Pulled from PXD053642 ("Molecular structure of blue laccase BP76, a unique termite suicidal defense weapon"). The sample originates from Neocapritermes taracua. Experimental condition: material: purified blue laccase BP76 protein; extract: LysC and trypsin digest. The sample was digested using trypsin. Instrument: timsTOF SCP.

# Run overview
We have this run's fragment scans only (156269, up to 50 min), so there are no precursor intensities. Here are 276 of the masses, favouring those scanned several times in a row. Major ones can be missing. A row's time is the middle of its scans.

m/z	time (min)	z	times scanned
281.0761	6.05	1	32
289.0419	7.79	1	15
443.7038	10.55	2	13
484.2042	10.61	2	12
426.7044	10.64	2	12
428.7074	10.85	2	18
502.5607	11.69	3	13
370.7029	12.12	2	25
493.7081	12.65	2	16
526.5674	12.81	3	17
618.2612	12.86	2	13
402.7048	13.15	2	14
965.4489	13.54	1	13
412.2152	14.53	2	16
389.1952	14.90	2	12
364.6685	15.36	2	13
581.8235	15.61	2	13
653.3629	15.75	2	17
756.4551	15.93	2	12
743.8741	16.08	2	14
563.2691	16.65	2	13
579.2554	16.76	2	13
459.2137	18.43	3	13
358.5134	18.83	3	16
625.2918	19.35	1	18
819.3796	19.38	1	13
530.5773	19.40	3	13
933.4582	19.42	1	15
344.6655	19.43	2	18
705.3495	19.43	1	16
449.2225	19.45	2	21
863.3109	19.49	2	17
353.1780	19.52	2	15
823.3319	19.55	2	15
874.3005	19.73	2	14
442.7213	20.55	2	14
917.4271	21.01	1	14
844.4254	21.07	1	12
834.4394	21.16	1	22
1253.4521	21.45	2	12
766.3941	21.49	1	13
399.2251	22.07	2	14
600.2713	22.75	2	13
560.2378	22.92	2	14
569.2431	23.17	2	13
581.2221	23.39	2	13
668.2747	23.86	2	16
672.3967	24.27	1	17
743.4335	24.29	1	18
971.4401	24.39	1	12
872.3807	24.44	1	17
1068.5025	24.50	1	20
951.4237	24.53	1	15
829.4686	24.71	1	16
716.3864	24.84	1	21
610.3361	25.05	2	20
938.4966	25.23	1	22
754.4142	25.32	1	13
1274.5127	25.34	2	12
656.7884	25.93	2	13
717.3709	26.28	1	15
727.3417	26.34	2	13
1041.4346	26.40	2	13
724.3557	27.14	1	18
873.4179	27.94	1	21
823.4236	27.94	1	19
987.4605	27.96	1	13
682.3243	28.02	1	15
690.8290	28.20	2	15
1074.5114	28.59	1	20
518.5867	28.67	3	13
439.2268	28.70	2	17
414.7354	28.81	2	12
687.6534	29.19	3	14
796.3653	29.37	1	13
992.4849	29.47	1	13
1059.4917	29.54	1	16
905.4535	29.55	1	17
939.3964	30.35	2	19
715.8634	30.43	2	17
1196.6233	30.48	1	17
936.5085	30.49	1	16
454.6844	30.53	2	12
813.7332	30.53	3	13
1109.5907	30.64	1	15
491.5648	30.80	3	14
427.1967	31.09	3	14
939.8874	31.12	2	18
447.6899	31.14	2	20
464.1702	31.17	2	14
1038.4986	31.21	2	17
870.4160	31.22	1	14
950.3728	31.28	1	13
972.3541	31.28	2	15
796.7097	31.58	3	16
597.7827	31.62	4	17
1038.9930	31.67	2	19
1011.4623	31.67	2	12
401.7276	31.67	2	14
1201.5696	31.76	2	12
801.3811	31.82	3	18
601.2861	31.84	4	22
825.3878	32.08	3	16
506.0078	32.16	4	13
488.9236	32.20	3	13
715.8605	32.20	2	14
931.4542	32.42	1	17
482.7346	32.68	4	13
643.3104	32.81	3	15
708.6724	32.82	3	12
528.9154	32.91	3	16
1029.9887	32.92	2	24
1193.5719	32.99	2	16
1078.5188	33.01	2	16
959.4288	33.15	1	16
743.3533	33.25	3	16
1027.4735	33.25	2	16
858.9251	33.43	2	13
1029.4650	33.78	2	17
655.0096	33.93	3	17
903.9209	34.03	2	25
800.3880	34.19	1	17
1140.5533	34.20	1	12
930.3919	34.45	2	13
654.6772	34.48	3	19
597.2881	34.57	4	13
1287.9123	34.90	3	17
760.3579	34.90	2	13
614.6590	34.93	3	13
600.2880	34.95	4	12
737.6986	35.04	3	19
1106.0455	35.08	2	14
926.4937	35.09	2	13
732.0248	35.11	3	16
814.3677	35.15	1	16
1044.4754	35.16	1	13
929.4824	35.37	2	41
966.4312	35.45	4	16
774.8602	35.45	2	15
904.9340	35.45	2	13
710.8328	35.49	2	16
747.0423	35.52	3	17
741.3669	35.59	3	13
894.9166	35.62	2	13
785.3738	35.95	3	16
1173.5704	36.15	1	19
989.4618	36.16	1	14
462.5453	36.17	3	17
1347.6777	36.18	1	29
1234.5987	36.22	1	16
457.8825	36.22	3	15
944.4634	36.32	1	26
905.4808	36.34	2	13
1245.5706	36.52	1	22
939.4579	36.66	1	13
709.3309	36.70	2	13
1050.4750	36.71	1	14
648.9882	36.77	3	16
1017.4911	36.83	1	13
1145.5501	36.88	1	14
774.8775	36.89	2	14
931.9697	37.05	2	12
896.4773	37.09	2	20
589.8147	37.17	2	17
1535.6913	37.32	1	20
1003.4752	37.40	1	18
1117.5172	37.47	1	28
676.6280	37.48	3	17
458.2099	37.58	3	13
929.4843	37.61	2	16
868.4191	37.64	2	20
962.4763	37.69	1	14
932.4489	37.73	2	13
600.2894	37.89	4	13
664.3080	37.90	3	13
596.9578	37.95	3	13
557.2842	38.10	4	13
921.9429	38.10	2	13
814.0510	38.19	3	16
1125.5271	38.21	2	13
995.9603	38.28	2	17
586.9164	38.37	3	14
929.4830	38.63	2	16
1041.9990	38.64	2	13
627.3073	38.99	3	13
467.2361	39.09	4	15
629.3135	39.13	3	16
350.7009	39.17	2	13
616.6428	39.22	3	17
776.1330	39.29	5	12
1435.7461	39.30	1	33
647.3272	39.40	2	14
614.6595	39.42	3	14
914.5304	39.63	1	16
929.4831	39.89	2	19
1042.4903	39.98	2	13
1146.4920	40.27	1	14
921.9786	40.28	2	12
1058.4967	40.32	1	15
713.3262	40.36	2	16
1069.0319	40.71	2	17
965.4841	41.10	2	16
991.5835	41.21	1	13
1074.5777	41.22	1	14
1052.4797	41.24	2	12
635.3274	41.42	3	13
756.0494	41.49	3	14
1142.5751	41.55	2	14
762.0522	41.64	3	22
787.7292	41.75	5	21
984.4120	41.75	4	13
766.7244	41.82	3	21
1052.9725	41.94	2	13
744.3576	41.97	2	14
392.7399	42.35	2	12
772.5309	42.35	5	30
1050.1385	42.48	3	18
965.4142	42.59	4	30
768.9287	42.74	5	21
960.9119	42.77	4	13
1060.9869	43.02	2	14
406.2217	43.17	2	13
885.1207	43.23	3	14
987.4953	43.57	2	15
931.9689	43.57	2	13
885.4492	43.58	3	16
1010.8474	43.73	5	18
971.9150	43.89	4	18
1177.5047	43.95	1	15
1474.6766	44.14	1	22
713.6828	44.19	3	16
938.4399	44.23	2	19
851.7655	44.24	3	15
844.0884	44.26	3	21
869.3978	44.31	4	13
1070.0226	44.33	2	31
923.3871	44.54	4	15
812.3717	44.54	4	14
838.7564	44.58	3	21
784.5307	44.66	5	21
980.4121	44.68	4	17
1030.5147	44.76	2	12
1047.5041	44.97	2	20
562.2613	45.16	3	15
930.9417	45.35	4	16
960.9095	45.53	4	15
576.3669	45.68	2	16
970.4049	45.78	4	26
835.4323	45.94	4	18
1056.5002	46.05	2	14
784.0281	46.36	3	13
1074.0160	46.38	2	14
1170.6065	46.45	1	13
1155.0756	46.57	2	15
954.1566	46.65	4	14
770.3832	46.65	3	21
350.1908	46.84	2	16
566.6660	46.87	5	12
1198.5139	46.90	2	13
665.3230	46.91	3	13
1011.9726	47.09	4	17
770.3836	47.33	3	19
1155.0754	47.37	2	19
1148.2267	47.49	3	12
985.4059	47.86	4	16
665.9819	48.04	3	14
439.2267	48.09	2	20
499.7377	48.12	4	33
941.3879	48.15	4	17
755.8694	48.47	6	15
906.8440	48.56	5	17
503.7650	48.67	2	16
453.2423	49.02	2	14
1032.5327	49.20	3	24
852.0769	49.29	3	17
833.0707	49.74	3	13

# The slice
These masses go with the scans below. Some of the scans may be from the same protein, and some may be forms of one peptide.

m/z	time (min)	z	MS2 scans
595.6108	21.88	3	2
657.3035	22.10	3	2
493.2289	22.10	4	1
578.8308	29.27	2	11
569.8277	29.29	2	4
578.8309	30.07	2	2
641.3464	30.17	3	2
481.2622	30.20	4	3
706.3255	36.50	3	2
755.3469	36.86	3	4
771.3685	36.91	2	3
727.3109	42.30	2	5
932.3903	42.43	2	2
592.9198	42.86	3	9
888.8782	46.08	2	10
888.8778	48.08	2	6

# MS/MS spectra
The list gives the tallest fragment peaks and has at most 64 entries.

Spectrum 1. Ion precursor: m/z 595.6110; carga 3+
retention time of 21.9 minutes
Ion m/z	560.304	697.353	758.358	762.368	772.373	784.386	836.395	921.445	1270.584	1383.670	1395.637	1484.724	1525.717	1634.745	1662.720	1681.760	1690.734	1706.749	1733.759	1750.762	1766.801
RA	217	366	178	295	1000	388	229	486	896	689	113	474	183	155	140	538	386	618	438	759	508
Fragment matches: 560.30: y5; 697.35: y6; 784.39: y7; 921.45: y8; 1270.58: y10; 1383.67: y11; 1484.72: y12; 762.37: y13-H2O++
Interpretation: NEGTLYWHSHDGLQK [high, 99%]
From: Laccase BP76 (A0A0S3AND7, Neocapritermes taracua)

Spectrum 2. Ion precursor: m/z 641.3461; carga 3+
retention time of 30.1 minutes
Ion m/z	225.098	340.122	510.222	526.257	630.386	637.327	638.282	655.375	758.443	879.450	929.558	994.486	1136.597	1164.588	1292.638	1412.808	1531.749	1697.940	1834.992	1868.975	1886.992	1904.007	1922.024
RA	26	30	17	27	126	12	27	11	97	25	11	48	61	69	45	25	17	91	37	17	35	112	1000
Fragment matches: 630.39: y6; 758.44: y7; 1412.81: y13; 1697.94: y16; 1834.99: y17; 225.10: b2; 340.12: b3; 510.22: b5; 638.28: b6; 994.49: b9; 526.26: b10++; 1164.59: b11; 1292.64: b12; 1136.60: a11; 1922.02: parent
Interpretation: SHDGLQKLDGIQGSIVVR [high, 99%]
From: Laccase BP76 (A0A0S3AND7, Neocapritermes taracua)

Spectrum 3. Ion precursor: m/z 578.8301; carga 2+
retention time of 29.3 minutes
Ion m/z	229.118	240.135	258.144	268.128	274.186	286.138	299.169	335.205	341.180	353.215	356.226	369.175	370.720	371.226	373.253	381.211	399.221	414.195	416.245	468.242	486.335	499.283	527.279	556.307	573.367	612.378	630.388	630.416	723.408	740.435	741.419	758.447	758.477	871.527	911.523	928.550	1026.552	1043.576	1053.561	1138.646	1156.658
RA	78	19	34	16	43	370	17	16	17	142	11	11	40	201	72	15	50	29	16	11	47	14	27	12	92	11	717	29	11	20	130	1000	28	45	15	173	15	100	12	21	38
Compared with scan 2, this peptide measures about 765.37 Da lighter. Shared peaks include scan 2's y6 and y7. Shifted by that mass: scan 2's b9 to 229.12 (b2 here), b11 to 399.22 (b4 here), b12 to 527.28 (b5 here).
Fragment matches: 274.19: y2; 373.25: y3; 486.34: y4; 573.37: y5; 630.39: y6; 758.45: y7; 871.53: y8; 928.55: y9; 1043.58: y10; 229.12: b2; 286.14: b3; 399.22: b4; 527.28: b5; 356.23: y3-NH3; 612.38: y6-H2O; 740.44: y7-H2O; 741.42: y7-NH3; 370.72: y7-H2O++; 911.52: y9-NH3; 1026.55: y10-NH3; 268.13: b3-H2O; 381.21: b4-H2O; 258.14: a3; 371.23: a4; 499.28: a5; 1156.66: parent; 299.17: int. GIQ; 414.20: int. DGIQ
Interpretation: LDGIQGSIVVR [high, 99%]
From: Laccase BP76 (A0A0S3AND7, Neocapritermes taracua)

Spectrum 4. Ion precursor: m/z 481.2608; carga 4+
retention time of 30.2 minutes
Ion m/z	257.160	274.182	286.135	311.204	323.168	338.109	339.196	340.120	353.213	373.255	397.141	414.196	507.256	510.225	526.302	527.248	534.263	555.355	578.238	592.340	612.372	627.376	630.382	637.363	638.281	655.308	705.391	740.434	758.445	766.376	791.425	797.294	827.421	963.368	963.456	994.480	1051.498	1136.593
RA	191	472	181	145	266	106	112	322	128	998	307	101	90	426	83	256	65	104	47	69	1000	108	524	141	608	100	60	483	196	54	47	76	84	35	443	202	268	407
The same neutral mass as scan 2, in a different charge state and at about the same time. The peaks in common include scan 2's b3, b5, b6, b9, y6 and y7.
Fragment matches: 274.18: y2; 373.26: y3; 630.38: y6; 758.45: y7; 340.12: b3; 397.14: b4; 510.23: b5; 638.28: b6; 766.38: b7; 994.48: b9; 1051.50: b10; 257.16: y2-NH3; 555.36: y5-H2O; 612.37: y6-H2O; 740.43: y7-H2O; 286.14: int. DGL
Interpretation: SHDGLQKLDGIQGSIVVR [high, 99%]
From: Laccase BP76 (A0A0S3AND7, Neocapritermes taracua)

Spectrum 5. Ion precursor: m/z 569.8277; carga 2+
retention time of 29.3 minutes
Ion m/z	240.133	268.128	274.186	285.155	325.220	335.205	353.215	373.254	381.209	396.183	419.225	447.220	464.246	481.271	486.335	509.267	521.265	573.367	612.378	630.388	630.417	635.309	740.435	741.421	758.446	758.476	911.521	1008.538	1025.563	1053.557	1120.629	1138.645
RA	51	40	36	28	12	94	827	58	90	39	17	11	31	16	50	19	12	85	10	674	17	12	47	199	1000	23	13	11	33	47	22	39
Relative to scan 3, this peptide measures about 18.00 Da lighter. The peaks in common include scan 3's y2, y3, y4, y5, y6 and y7. Shifted by that mass: that scan's b3 to 268.13, b4 to 381.21, b5 to 509.27, y10 to 1025.56.
Fragment matches: 274.19: y2; 373.25: y3; 486.34: y4; 573.37: y5; 630.39: y6; 758.45: y7; 1025.56: y10; 268.13: b3; 381.21: b4; 509.27: b5; 612.38: y6-H2O; 740.44: y7-H2O; 741.42: y7-NH3; 911.52: y9-NH3; 1008.54: y10-NH3; 635.31: b7-H2O; 240.13: a3; 353.22: a4; 481.27: a5; 1138.65: parent; 396.18: int. D(-h2o)GIQ
Interpretation: LD(-h2o)GIQGSIVVR [fairly high, 90%]
From: Laccase BP76 (A0A0S3AND7, Neocapritermes taracua)

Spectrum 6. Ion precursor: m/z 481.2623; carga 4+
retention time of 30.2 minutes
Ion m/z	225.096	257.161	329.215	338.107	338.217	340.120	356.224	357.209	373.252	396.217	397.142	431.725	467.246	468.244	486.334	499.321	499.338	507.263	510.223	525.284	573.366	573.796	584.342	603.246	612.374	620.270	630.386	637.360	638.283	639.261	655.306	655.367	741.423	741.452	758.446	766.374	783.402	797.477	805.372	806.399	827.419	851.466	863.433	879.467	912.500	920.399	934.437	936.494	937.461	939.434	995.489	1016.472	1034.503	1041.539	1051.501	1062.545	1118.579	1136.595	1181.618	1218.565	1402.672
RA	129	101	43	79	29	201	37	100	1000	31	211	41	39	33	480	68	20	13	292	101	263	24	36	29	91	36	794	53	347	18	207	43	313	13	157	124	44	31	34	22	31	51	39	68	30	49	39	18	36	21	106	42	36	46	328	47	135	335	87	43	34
Same neutral mass as scan 2, at another charge and at about the same time. Recurring here: that scan's b2, b3, b5, b6, y6 and y7.
Fragment matches: 373.25: y3; 486.33: y4; 573.37: y5; 630.39: y6; 758.45: y7; 225.10: b2; 340.12: b3; 397.14: b4; 510.22: b5; 638.28: b6; 766.37: b7; 1051.50: b10; 257.16: y2-NH3; 356.22: y3-NH3; 612.37: y6-H2O; 741.42: y7-NH3; 620.27: b6-H2O; 431.73: b8-NH3++; 573.80: b11-H2O++; 357.21: int. KLD
Interpretation: SHDGLQKLDGIQGSIVVR [high, 99%]
From: Laccase BP76 (A0A0S3AND7, Neocapritermes taracua)

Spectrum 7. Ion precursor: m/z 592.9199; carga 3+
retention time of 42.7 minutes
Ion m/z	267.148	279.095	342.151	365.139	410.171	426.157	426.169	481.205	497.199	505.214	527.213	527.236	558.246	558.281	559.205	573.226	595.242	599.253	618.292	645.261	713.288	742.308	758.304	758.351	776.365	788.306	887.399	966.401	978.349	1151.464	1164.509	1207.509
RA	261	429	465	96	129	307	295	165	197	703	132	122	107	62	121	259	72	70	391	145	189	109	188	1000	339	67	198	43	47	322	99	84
Fragment matches: 342.15: y2; 505.21: y3; 618.29: y4; 776.37: y6; 279.10: b2; 426.16: b3; 573.23: b4; 758.30: b6; 758.35: y6-H2O; 887.40: y7-H2O; 558.25: y9-H2O++; 481.21: int. DFFA
Interpretation: YDFFANNEGTLYWH [high, 99%]
From: Laccase BP76 (A0A0S3AND7, Neocapritermes taracua)

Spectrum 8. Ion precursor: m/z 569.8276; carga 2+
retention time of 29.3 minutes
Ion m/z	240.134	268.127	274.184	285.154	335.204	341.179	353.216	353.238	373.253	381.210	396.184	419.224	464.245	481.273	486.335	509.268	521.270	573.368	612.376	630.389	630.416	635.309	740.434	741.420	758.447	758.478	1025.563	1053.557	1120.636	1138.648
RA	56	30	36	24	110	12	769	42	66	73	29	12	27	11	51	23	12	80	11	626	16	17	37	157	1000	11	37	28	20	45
Same precursor as scan 5 and at about the same time. The peaks in common include scan 5's b5, y2, y3, y4, y5, y6, y7 and y10.
Fragment matches: 274.18: y2; 373.25: y3; 486.34: y4; 573.37: y5; 630.39: y6; 758.45: y7; 1025.56: y10; 268.13: b3; 381.21: b4; 509.27: b5; 612.38: y6-H2O; 740.43: y7-H2O; 741.42: y7-NH3; 635.31: b7-H2O; 240.13: a3; 353.22: a4; 481.27: a5; 1138.65: parent; 396.18: int. D(-h2o)GIQ
Interpretation: LD(-h2o)GIQGSIVVR [fairly high, 85%]
From: Laccase BP76 (A0A0S3AND7, Neocapritermes taracua)

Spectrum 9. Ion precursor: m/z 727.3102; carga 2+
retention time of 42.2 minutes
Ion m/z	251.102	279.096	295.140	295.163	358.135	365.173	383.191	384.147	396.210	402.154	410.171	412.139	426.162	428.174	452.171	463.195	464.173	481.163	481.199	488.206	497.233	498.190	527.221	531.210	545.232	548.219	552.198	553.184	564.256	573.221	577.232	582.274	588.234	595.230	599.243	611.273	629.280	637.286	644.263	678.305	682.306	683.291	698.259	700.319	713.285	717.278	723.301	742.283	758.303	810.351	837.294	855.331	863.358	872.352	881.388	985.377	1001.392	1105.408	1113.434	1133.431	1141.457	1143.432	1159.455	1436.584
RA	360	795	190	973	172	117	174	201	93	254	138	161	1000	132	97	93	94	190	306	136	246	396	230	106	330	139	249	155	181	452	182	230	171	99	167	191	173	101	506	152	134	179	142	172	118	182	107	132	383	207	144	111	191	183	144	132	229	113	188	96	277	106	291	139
Against scan 7, this peptide measures about 323.13 Da lighter. The peaks in common include that scan's b2, b3, b4 and b6. Shifted by that mass: that scan's y4 to 295.16 (y2 here).
Fragment matches: 295.16: y2; 396.21: y3; 582.27: y5; 810.35: y7; 881.39: y8; 279.10: b2; 426.16: b3; 573.22: b4; 644.26: b5; 758.30: b6; 872.35: b7; 1001.39: b8; 1159.46: b10; 564.26: y5-H2O; 678.31: y6-H2O; 855.33: b7-NH3; 1141.46: b10-H2O; 251.10: a2; 545.23: a4; 295.14: int. FF; 358.14: int. NNE
Interpretation: YDFFANNEGTLY [high, 99%]
From: Laccase BP76 (A0A0S3AND7, Neocapritermes taracua)

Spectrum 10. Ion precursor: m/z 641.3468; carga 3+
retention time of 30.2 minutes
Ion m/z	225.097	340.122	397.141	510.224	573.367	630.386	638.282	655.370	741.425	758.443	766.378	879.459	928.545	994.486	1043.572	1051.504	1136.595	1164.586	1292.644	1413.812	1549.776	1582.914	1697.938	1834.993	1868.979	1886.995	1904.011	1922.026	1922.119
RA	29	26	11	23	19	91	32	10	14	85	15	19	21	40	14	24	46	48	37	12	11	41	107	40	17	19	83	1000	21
Same neutral mass as scan 6, in a different charge state and at about the same time. Shared peaks include that scan's b4, b5, b6, b7, b10, y5, y6 and y7.
Fragment matches: 573.37: y5; 630.39: y6; 758.44: y7; 928.55: y9; 1043.57: y10; 1582.91: y15; 1697.94: y16; 1834.99: y17; 225.10: b2; 340.12: b3; 397.14: b4; 510.22: b5; 638.28: b6; 766.38: b7; 879.46: b8; 994.49: b9; 1051.50: b10; 1164.59: b11; 1292.64: b12; 1549.78: b15; 1136.60: a11; 1922.03: parent
Interpretation: SHDGLQKLDGIQGSIVVR [high, 99%]
From: Laccase BP76 (A0A0S3AND7, Neocapritermes taracua)

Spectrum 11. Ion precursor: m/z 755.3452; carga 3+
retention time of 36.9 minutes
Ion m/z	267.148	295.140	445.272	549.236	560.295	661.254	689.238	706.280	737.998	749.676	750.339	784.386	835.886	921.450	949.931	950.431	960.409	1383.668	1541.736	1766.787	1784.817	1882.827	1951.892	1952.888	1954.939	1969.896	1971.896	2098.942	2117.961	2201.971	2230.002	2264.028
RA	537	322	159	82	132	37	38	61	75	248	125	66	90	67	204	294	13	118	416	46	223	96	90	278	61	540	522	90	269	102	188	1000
Relative to scan 1, this peptide measures about 479.20 Da heavier. Shared peaks include that scan's y5, y7, y8 and y11.
Fragment matches: 445.27: y4; 560.30: y5; 784.39: y7; 921.45: y8; 1383.67: y11; 1541.74: y13; 835.89: y14++; 1784.82: y15; 949.93: y16++; 1969.90: y17; 295.14: b2; 1766.79: y15-H2O; 1951.89: y17-H2O; 1952.89: y17-NH3; 2098.94: y18-H2O; 706.28: b6-NH3; 267.15: a2; 749.68: parent-NH3+++; 2264.03: parent; 950.43: y16++ 13C
Interpretation: FFANNEGTLYWHSHDGLQK [high, 99%]
From: Laccase BP76 (A0A0S3AND7, Neocapritermes taracua)

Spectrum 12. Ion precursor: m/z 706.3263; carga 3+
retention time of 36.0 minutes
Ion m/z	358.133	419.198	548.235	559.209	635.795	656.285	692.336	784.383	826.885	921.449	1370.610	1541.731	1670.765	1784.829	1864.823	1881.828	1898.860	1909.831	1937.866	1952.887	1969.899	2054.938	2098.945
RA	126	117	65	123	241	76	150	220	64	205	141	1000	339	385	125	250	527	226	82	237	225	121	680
Against scan 11, this peptide measures about 147.06 Da lighter. Shared peaks include scan 11's y7, y8, y13, y15 and y17.
Fragment matches: 784.38: y7; 921.45: y8; 635.80: y10++; 692.34: y11++; 1541.73: y13; 1670.77: y14; 1784.83: y15; 1898.86: y16; 1969.90: y17; 826.89: y14-H2O++; 1881.83: y16-NH3; 1952.89: y17-NH3; 559.21: b5-NH3; 358.13: int. NNE; 548.24: int. WHSH
Interpretation: FANNEGTLYWHSHDGLQK [high, 99%]
From: Laccase BP76 (A0A0S3AND7, Neocapritermes taracua)

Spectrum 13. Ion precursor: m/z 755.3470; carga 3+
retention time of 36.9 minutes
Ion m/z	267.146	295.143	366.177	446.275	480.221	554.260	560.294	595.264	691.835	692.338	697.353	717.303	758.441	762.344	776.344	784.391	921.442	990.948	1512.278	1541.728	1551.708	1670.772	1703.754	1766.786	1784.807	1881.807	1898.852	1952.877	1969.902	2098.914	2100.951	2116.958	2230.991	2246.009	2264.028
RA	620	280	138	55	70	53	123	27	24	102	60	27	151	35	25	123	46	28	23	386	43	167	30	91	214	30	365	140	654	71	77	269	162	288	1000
Same precursor as scan 11 and at about the same time. Shared peaks include that scan's b2, y5, y7, y8, y13, y15 and y17.
Fragment matches: 560.29: y5; 697.35: y6; 784.39: y7; 921.44: y8; 554.26: y9++; 692.34: y11++; 1541.73: y13; 1670.77: y14; 1784.81: y15; 1898.85: y16; 1969.90: y17; 2116.96: y18; 295.14: b2; 366.18: b3; 480.22: b4; 1766.79: y15-H2O; 1881.81: y16-NH3; 1952.88: y17-NH3; 2098.91: y18-H2O; 267.15: a2; 2264.03: parent
Interpretation: FFANNEGTLYWHSHDGLQK [high, 99%]
From: Laccase BP76 (A0A0S3AND7, Neocapritermes taracua)

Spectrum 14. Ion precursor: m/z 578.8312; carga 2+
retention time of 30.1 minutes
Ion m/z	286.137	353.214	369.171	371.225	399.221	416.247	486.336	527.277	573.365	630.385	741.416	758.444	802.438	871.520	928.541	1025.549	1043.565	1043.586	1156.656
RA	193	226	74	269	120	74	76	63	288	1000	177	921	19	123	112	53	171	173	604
The same precursor as scan 3. The peaks in common include scan 3's b5, y4, y5, y6, y7, y8, y9 and y10.
Fragment matches: 486.34: y4; 573.37: y5; 630.39: y6; 758.44: y7; 871.52: y8; 928.54: y9; 1043.59: y10; 286.14: b3; 399.22: b4; 527.28: b5; 741.42: y7-NH3; 1025.55: y10-H2O; 371.23: a4; 1156.66: parent
Interpretation: LDGIQGSIVVR [high, 99%]
From: Laccase BP76 (A0A0S3AND7, Neocapritermes taracua)

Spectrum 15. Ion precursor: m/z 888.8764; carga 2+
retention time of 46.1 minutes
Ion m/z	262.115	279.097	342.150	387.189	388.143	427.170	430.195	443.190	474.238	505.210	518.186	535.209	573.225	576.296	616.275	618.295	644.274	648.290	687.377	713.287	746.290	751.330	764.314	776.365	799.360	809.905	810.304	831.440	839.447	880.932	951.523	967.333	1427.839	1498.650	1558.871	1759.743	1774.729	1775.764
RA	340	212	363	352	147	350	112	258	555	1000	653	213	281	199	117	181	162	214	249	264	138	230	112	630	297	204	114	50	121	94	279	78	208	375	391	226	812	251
Same neutral mass as scan 7, at another charge, but 3 min later. Recurring here: scan 7's b2, b4, y2, y3, y4 and y6.
Fragment matches: 342.15: y2; 505.21: y3; 618.30: y4; 776.37: y6; 1498.65: y12; 279.10: b2; 573.23: b4; 644.27: b5
Interpretation: YDFFANNEGTLYWH [high, 99%]
From: Laccase BP76 (A0A0S3AND7, Neocapritermes taracua)

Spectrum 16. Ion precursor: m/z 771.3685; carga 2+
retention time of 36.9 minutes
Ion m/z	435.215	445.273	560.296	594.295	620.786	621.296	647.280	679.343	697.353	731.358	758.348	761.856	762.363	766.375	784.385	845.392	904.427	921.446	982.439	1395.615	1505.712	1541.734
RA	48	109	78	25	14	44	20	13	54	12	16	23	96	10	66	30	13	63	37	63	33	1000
Relative to scan 1, this peptide measures about 243.09 Da lighter. Recurring here: that scan's y5, y6, y7 and y8.
Fragment matches: 445.27: y4; 560.30: y5; 697.35: y6; 784.39: y7; 921.45: y8; 435.22: b4; 621.30: b5; 758.35: b6; 845.39: b7; 982.44: b8; 1395.62: b12; 679.34: y6-H2O; 766.38: y7-H2O; 904.43: y8-NH3; 762.36: parent-H2O++; 1541.73: parent
Interpretation: GTLYWHSHDGLQK [high, 99%]
From: Laccase BP76 (A0A0S3AND7, Neocapritermes taracua)

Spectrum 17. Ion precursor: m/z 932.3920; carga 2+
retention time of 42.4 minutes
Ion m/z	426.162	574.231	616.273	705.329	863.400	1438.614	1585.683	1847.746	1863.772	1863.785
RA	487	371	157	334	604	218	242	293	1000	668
Against scan 15, the neutral mass is about 87.03 Da heavier. Shifted by that mass: that scan's y4 to 705.33 (y5 here), y6 to 863.40 (y7 here), y12 to 1585.68 (y13 here).
Fragment matches: 705.33: y5; 863.40: y7; 1438.61: y12; 1585.68: y13; 426.16: b3; 574.23: y4-H2O; 1863.79: parent
Interpretation: YDFFANNEGTLYWHS [fairly high, 90%]
From: Laccase BP76 (A0A0S3AND7, Neocapritermes taracua)

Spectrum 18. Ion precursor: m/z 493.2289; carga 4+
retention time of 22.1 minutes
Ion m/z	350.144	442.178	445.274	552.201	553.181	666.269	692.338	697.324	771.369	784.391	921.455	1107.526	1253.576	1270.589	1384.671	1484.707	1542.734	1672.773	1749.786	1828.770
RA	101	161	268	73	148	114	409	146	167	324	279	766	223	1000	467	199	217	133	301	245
Relative to scan 12, the neutral mass is about 147.07 Da lighter. Recurring here: that scan's y7, y8 and y11++.
Fragment matches: 445.27: y4; 784.39: y7; 921.46: y8; 1107.53: y9; 1270.59: y10; 692.34: y11++; 1484.71: y12; 771.37: y13++; 1253.58: y10-NH3
Interpretation: ANNEGTLYWHSHDGLQK [high, 99%]
From: Laccase BP76 (A0A0S3AND7, Neocapritermes taracua)

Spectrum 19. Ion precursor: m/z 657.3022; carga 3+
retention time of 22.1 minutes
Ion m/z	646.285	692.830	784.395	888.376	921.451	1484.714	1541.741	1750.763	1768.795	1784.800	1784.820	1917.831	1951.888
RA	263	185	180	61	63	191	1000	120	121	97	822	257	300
The same neutral mass as scan 18, in a different charge state and at about the same time. The peaks in common include that scan's y7, y8 and y12.
Fragment matches: 784.40: y7; 921.45: y8; 1484.71: y12; 1541.74: y13; 1784.82: y15
Interpretation: ANNEGTLYWHSHDGLQK [fairly high, 85%]
From: Laccase BP76 (A0A0S3AND7, Neocapritermes taracua)

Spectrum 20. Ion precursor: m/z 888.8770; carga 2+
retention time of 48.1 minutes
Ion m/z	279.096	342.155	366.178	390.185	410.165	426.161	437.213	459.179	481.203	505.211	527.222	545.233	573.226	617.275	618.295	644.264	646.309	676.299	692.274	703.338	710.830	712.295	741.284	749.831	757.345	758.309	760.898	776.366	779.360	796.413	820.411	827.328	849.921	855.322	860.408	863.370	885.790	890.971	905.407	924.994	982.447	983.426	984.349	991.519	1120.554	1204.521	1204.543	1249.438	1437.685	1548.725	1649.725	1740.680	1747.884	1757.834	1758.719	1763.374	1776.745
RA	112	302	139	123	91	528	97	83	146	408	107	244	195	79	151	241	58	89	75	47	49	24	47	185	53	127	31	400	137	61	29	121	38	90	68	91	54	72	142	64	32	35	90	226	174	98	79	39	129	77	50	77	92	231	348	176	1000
The same precursor as scan 15, but 2 min later. The peaks in common include that scan's b2, b4, b5, y2, y3, y4 and y6.
Fragment matches: 342.16: y2; 505.21: y3; 618.30: y4; 776.37: y6; 905.41: y7; 1204.54: y10; 676.30: y11++; 749.83: y12++; 279.10: b2; 426.16: b3; 573.23: b4; 644.26: b5; 758.31: b6; 741.28: b6-NH3; 855.32: b7-NH3; 984.35: b8-NH3; 545.23: a4; 1776.75: parent; 366.18: int. FFA; 410.17: int. DFF; 481.20: int. DFFA
Interpretation: YDFFANNEGTLYWH [high, 99%]
From: Laccase BP76 (A0A0S3AND7, Neocapritermes taracua)

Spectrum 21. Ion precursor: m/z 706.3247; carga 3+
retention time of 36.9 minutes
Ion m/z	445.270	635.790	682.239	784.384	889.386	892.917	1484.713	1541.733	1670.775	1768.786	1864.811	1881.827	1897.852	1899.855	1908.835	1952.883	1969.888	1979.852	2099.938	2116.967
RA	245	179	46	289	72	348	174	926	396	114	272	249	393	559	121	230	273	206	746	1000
The same precursor as scan 12. Recurring here: that scan's y7, y10++, y13, y14 and y17.
Fragment matches: 445.27: y4; 784.38: y7; 635.79: y10++; 1484.71: y12; 1541.73: y13; 1670.78: y14; 892.92: y15++; 1969.89: y17; 1881.83: y16-NH3; 1952.88: y17-NH3; 2116.97: parent
Interpretation: FANNEGTLYWHSHDGLQK [fairly high, 90%]
From: Laccase BP76 (A0A0S3AND7, Neocapritermes taracua)

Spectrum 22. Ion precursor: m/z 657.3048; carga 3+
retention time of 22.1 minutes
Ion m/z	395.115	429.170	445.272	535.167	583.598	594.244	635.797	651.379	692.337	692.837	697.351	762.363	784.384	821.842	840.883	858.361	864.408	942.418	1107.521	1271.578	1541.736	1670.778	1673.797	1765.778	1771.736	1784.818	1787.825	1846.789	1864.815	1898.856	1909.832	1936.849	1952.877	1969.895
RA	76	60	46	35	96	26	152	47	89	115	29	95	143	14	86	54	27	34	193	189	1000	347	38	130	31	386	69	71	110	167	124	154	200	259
The same neutral mass as scan 18, in a different charge state and at about the same time. The peaks in common include scan 18's y4, y7, y9 and y11++.
Fragment matches: 445.27: y4; 697.35: y6; 784.38: y7; 1107.52: y9; 635.80: y10++; 692.34: y11++; 1541.74: y13; 1670.78: y14; 1784.82: y15; 1898.86: y16; 429.17: b4; 762.36: y13-H2O++; 1969.90: parent; 692.84: y11++ 13C
Interpretation: ANNEGTLYWHSHDGLQK [high, 99%]
From: Laccase BP76 (A0A0S3AND7, Neocapritermes taracua)

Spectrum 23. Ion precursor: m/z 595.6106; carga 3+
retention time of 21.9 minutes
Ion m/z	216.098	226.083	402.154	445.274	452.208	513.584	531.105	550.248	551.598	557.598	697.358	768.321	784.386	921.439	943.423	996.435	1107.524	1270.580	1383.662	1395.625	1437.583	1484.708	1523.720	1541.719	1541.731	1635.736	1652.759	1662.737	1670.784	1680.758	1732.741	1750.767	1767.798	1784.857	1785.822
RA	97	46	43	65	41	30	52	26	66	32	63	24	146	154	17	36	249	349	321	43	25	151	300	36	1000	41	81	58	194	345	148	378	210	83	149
Same precursor as scan 1 and at about the same time. The peaks in common include scan 1's y6, y7, y8, y10, y11 and y12.
Fragment matches: 445.27: y4; 697.36: y6; 784.39: y7; 921.44: y8; 1107.52: y9; 1270.58: y10; 1383.66: y11; 1484.71: y12; 1541.73: y13; 1670.78: y14; 557.60: y14+++; 402.15: b4; 1523.72: y13-H2O; 1652.76: y14-H2O; 226.08: b2-H2O; 216.10: a2
Interpretation: NEGTLYWHSHDGLQK [high, 99%]
From: Laccase BP76 (A0A0S3AND7, Neocapritermes taracua)

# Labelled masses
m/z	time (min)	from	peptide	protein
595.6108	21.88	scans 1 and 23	NEGTLYWHSHDGLQK	Laccase BP76 (A0A0S3AND7)
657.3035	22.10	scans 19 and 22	ANNEGTLYWHSHDGLQK	Laccase BP76 (A0A0S3AND7)
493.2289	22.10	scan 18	ANNEGTLYWHSHDGLQK	Laccase BP76 (A0A0S3AND7)
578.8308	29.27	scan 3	LDGIQGSIVVR	Laccase BP76 (A0A0S3AND7)
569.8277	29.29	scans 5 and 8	LD(-h2o)GIQGSIVVR	Laccase BP76 (A0A0S3AND7)
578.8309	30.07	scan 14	LDGIQGSIVVR	Laccase BP76 (A0A0S3AND7)
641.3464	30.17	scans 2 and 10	SHDGLQKLDGIQGSIVVR	Laccase BP76 (A0A0S3AND7)
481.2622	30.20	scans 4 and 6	SHDGLQKLDGIQGSIVVR	Laccase BP76 (A0A0S3AND7)
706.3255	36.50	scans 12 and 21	FANNEGTLYWHSHDGLQK	Laccase BP76 (A0A0S3AND7)
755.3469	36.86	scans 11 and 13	FFANNEGTLYWHSHDGLQK	Laccase BP76 (A0A0S3AND7)
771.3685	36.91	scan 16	GTLYWHSHDGLQK	Laccase BP76 (A0A0S3AND7)
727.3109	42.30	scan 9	YDFFANNEGTLY	Laccase BP76 (A0A0S3AND7)
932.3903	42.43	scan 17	YDFFANNEGTLYWHS	Laccase BP76 (A0A0S3AND7)
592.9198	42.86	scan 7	YDFFANNEGTLYWH	Laccase BP76 (A0A0S3AND7)
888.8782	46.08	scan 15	YDFFANNEGTLYWH	Laccase BP76 (A0A0S3AND7)
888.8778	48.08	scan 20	YDFFANNEGTLYWH	Laccase BP76 (A0A0S3AND7)

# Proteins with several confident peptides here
- Scans 1, 2, 3, 4, 5, 6, 7, 8, 9, 10, 11, 12, 13, 14, 15, 16, 17, 18, 19, 20, 21, 22 and 23: 10 peptides of Laccase BP76 (A0A0S3AND7, Neocapritermes taracua). These scans cover residues 169-200 of its 657 residues.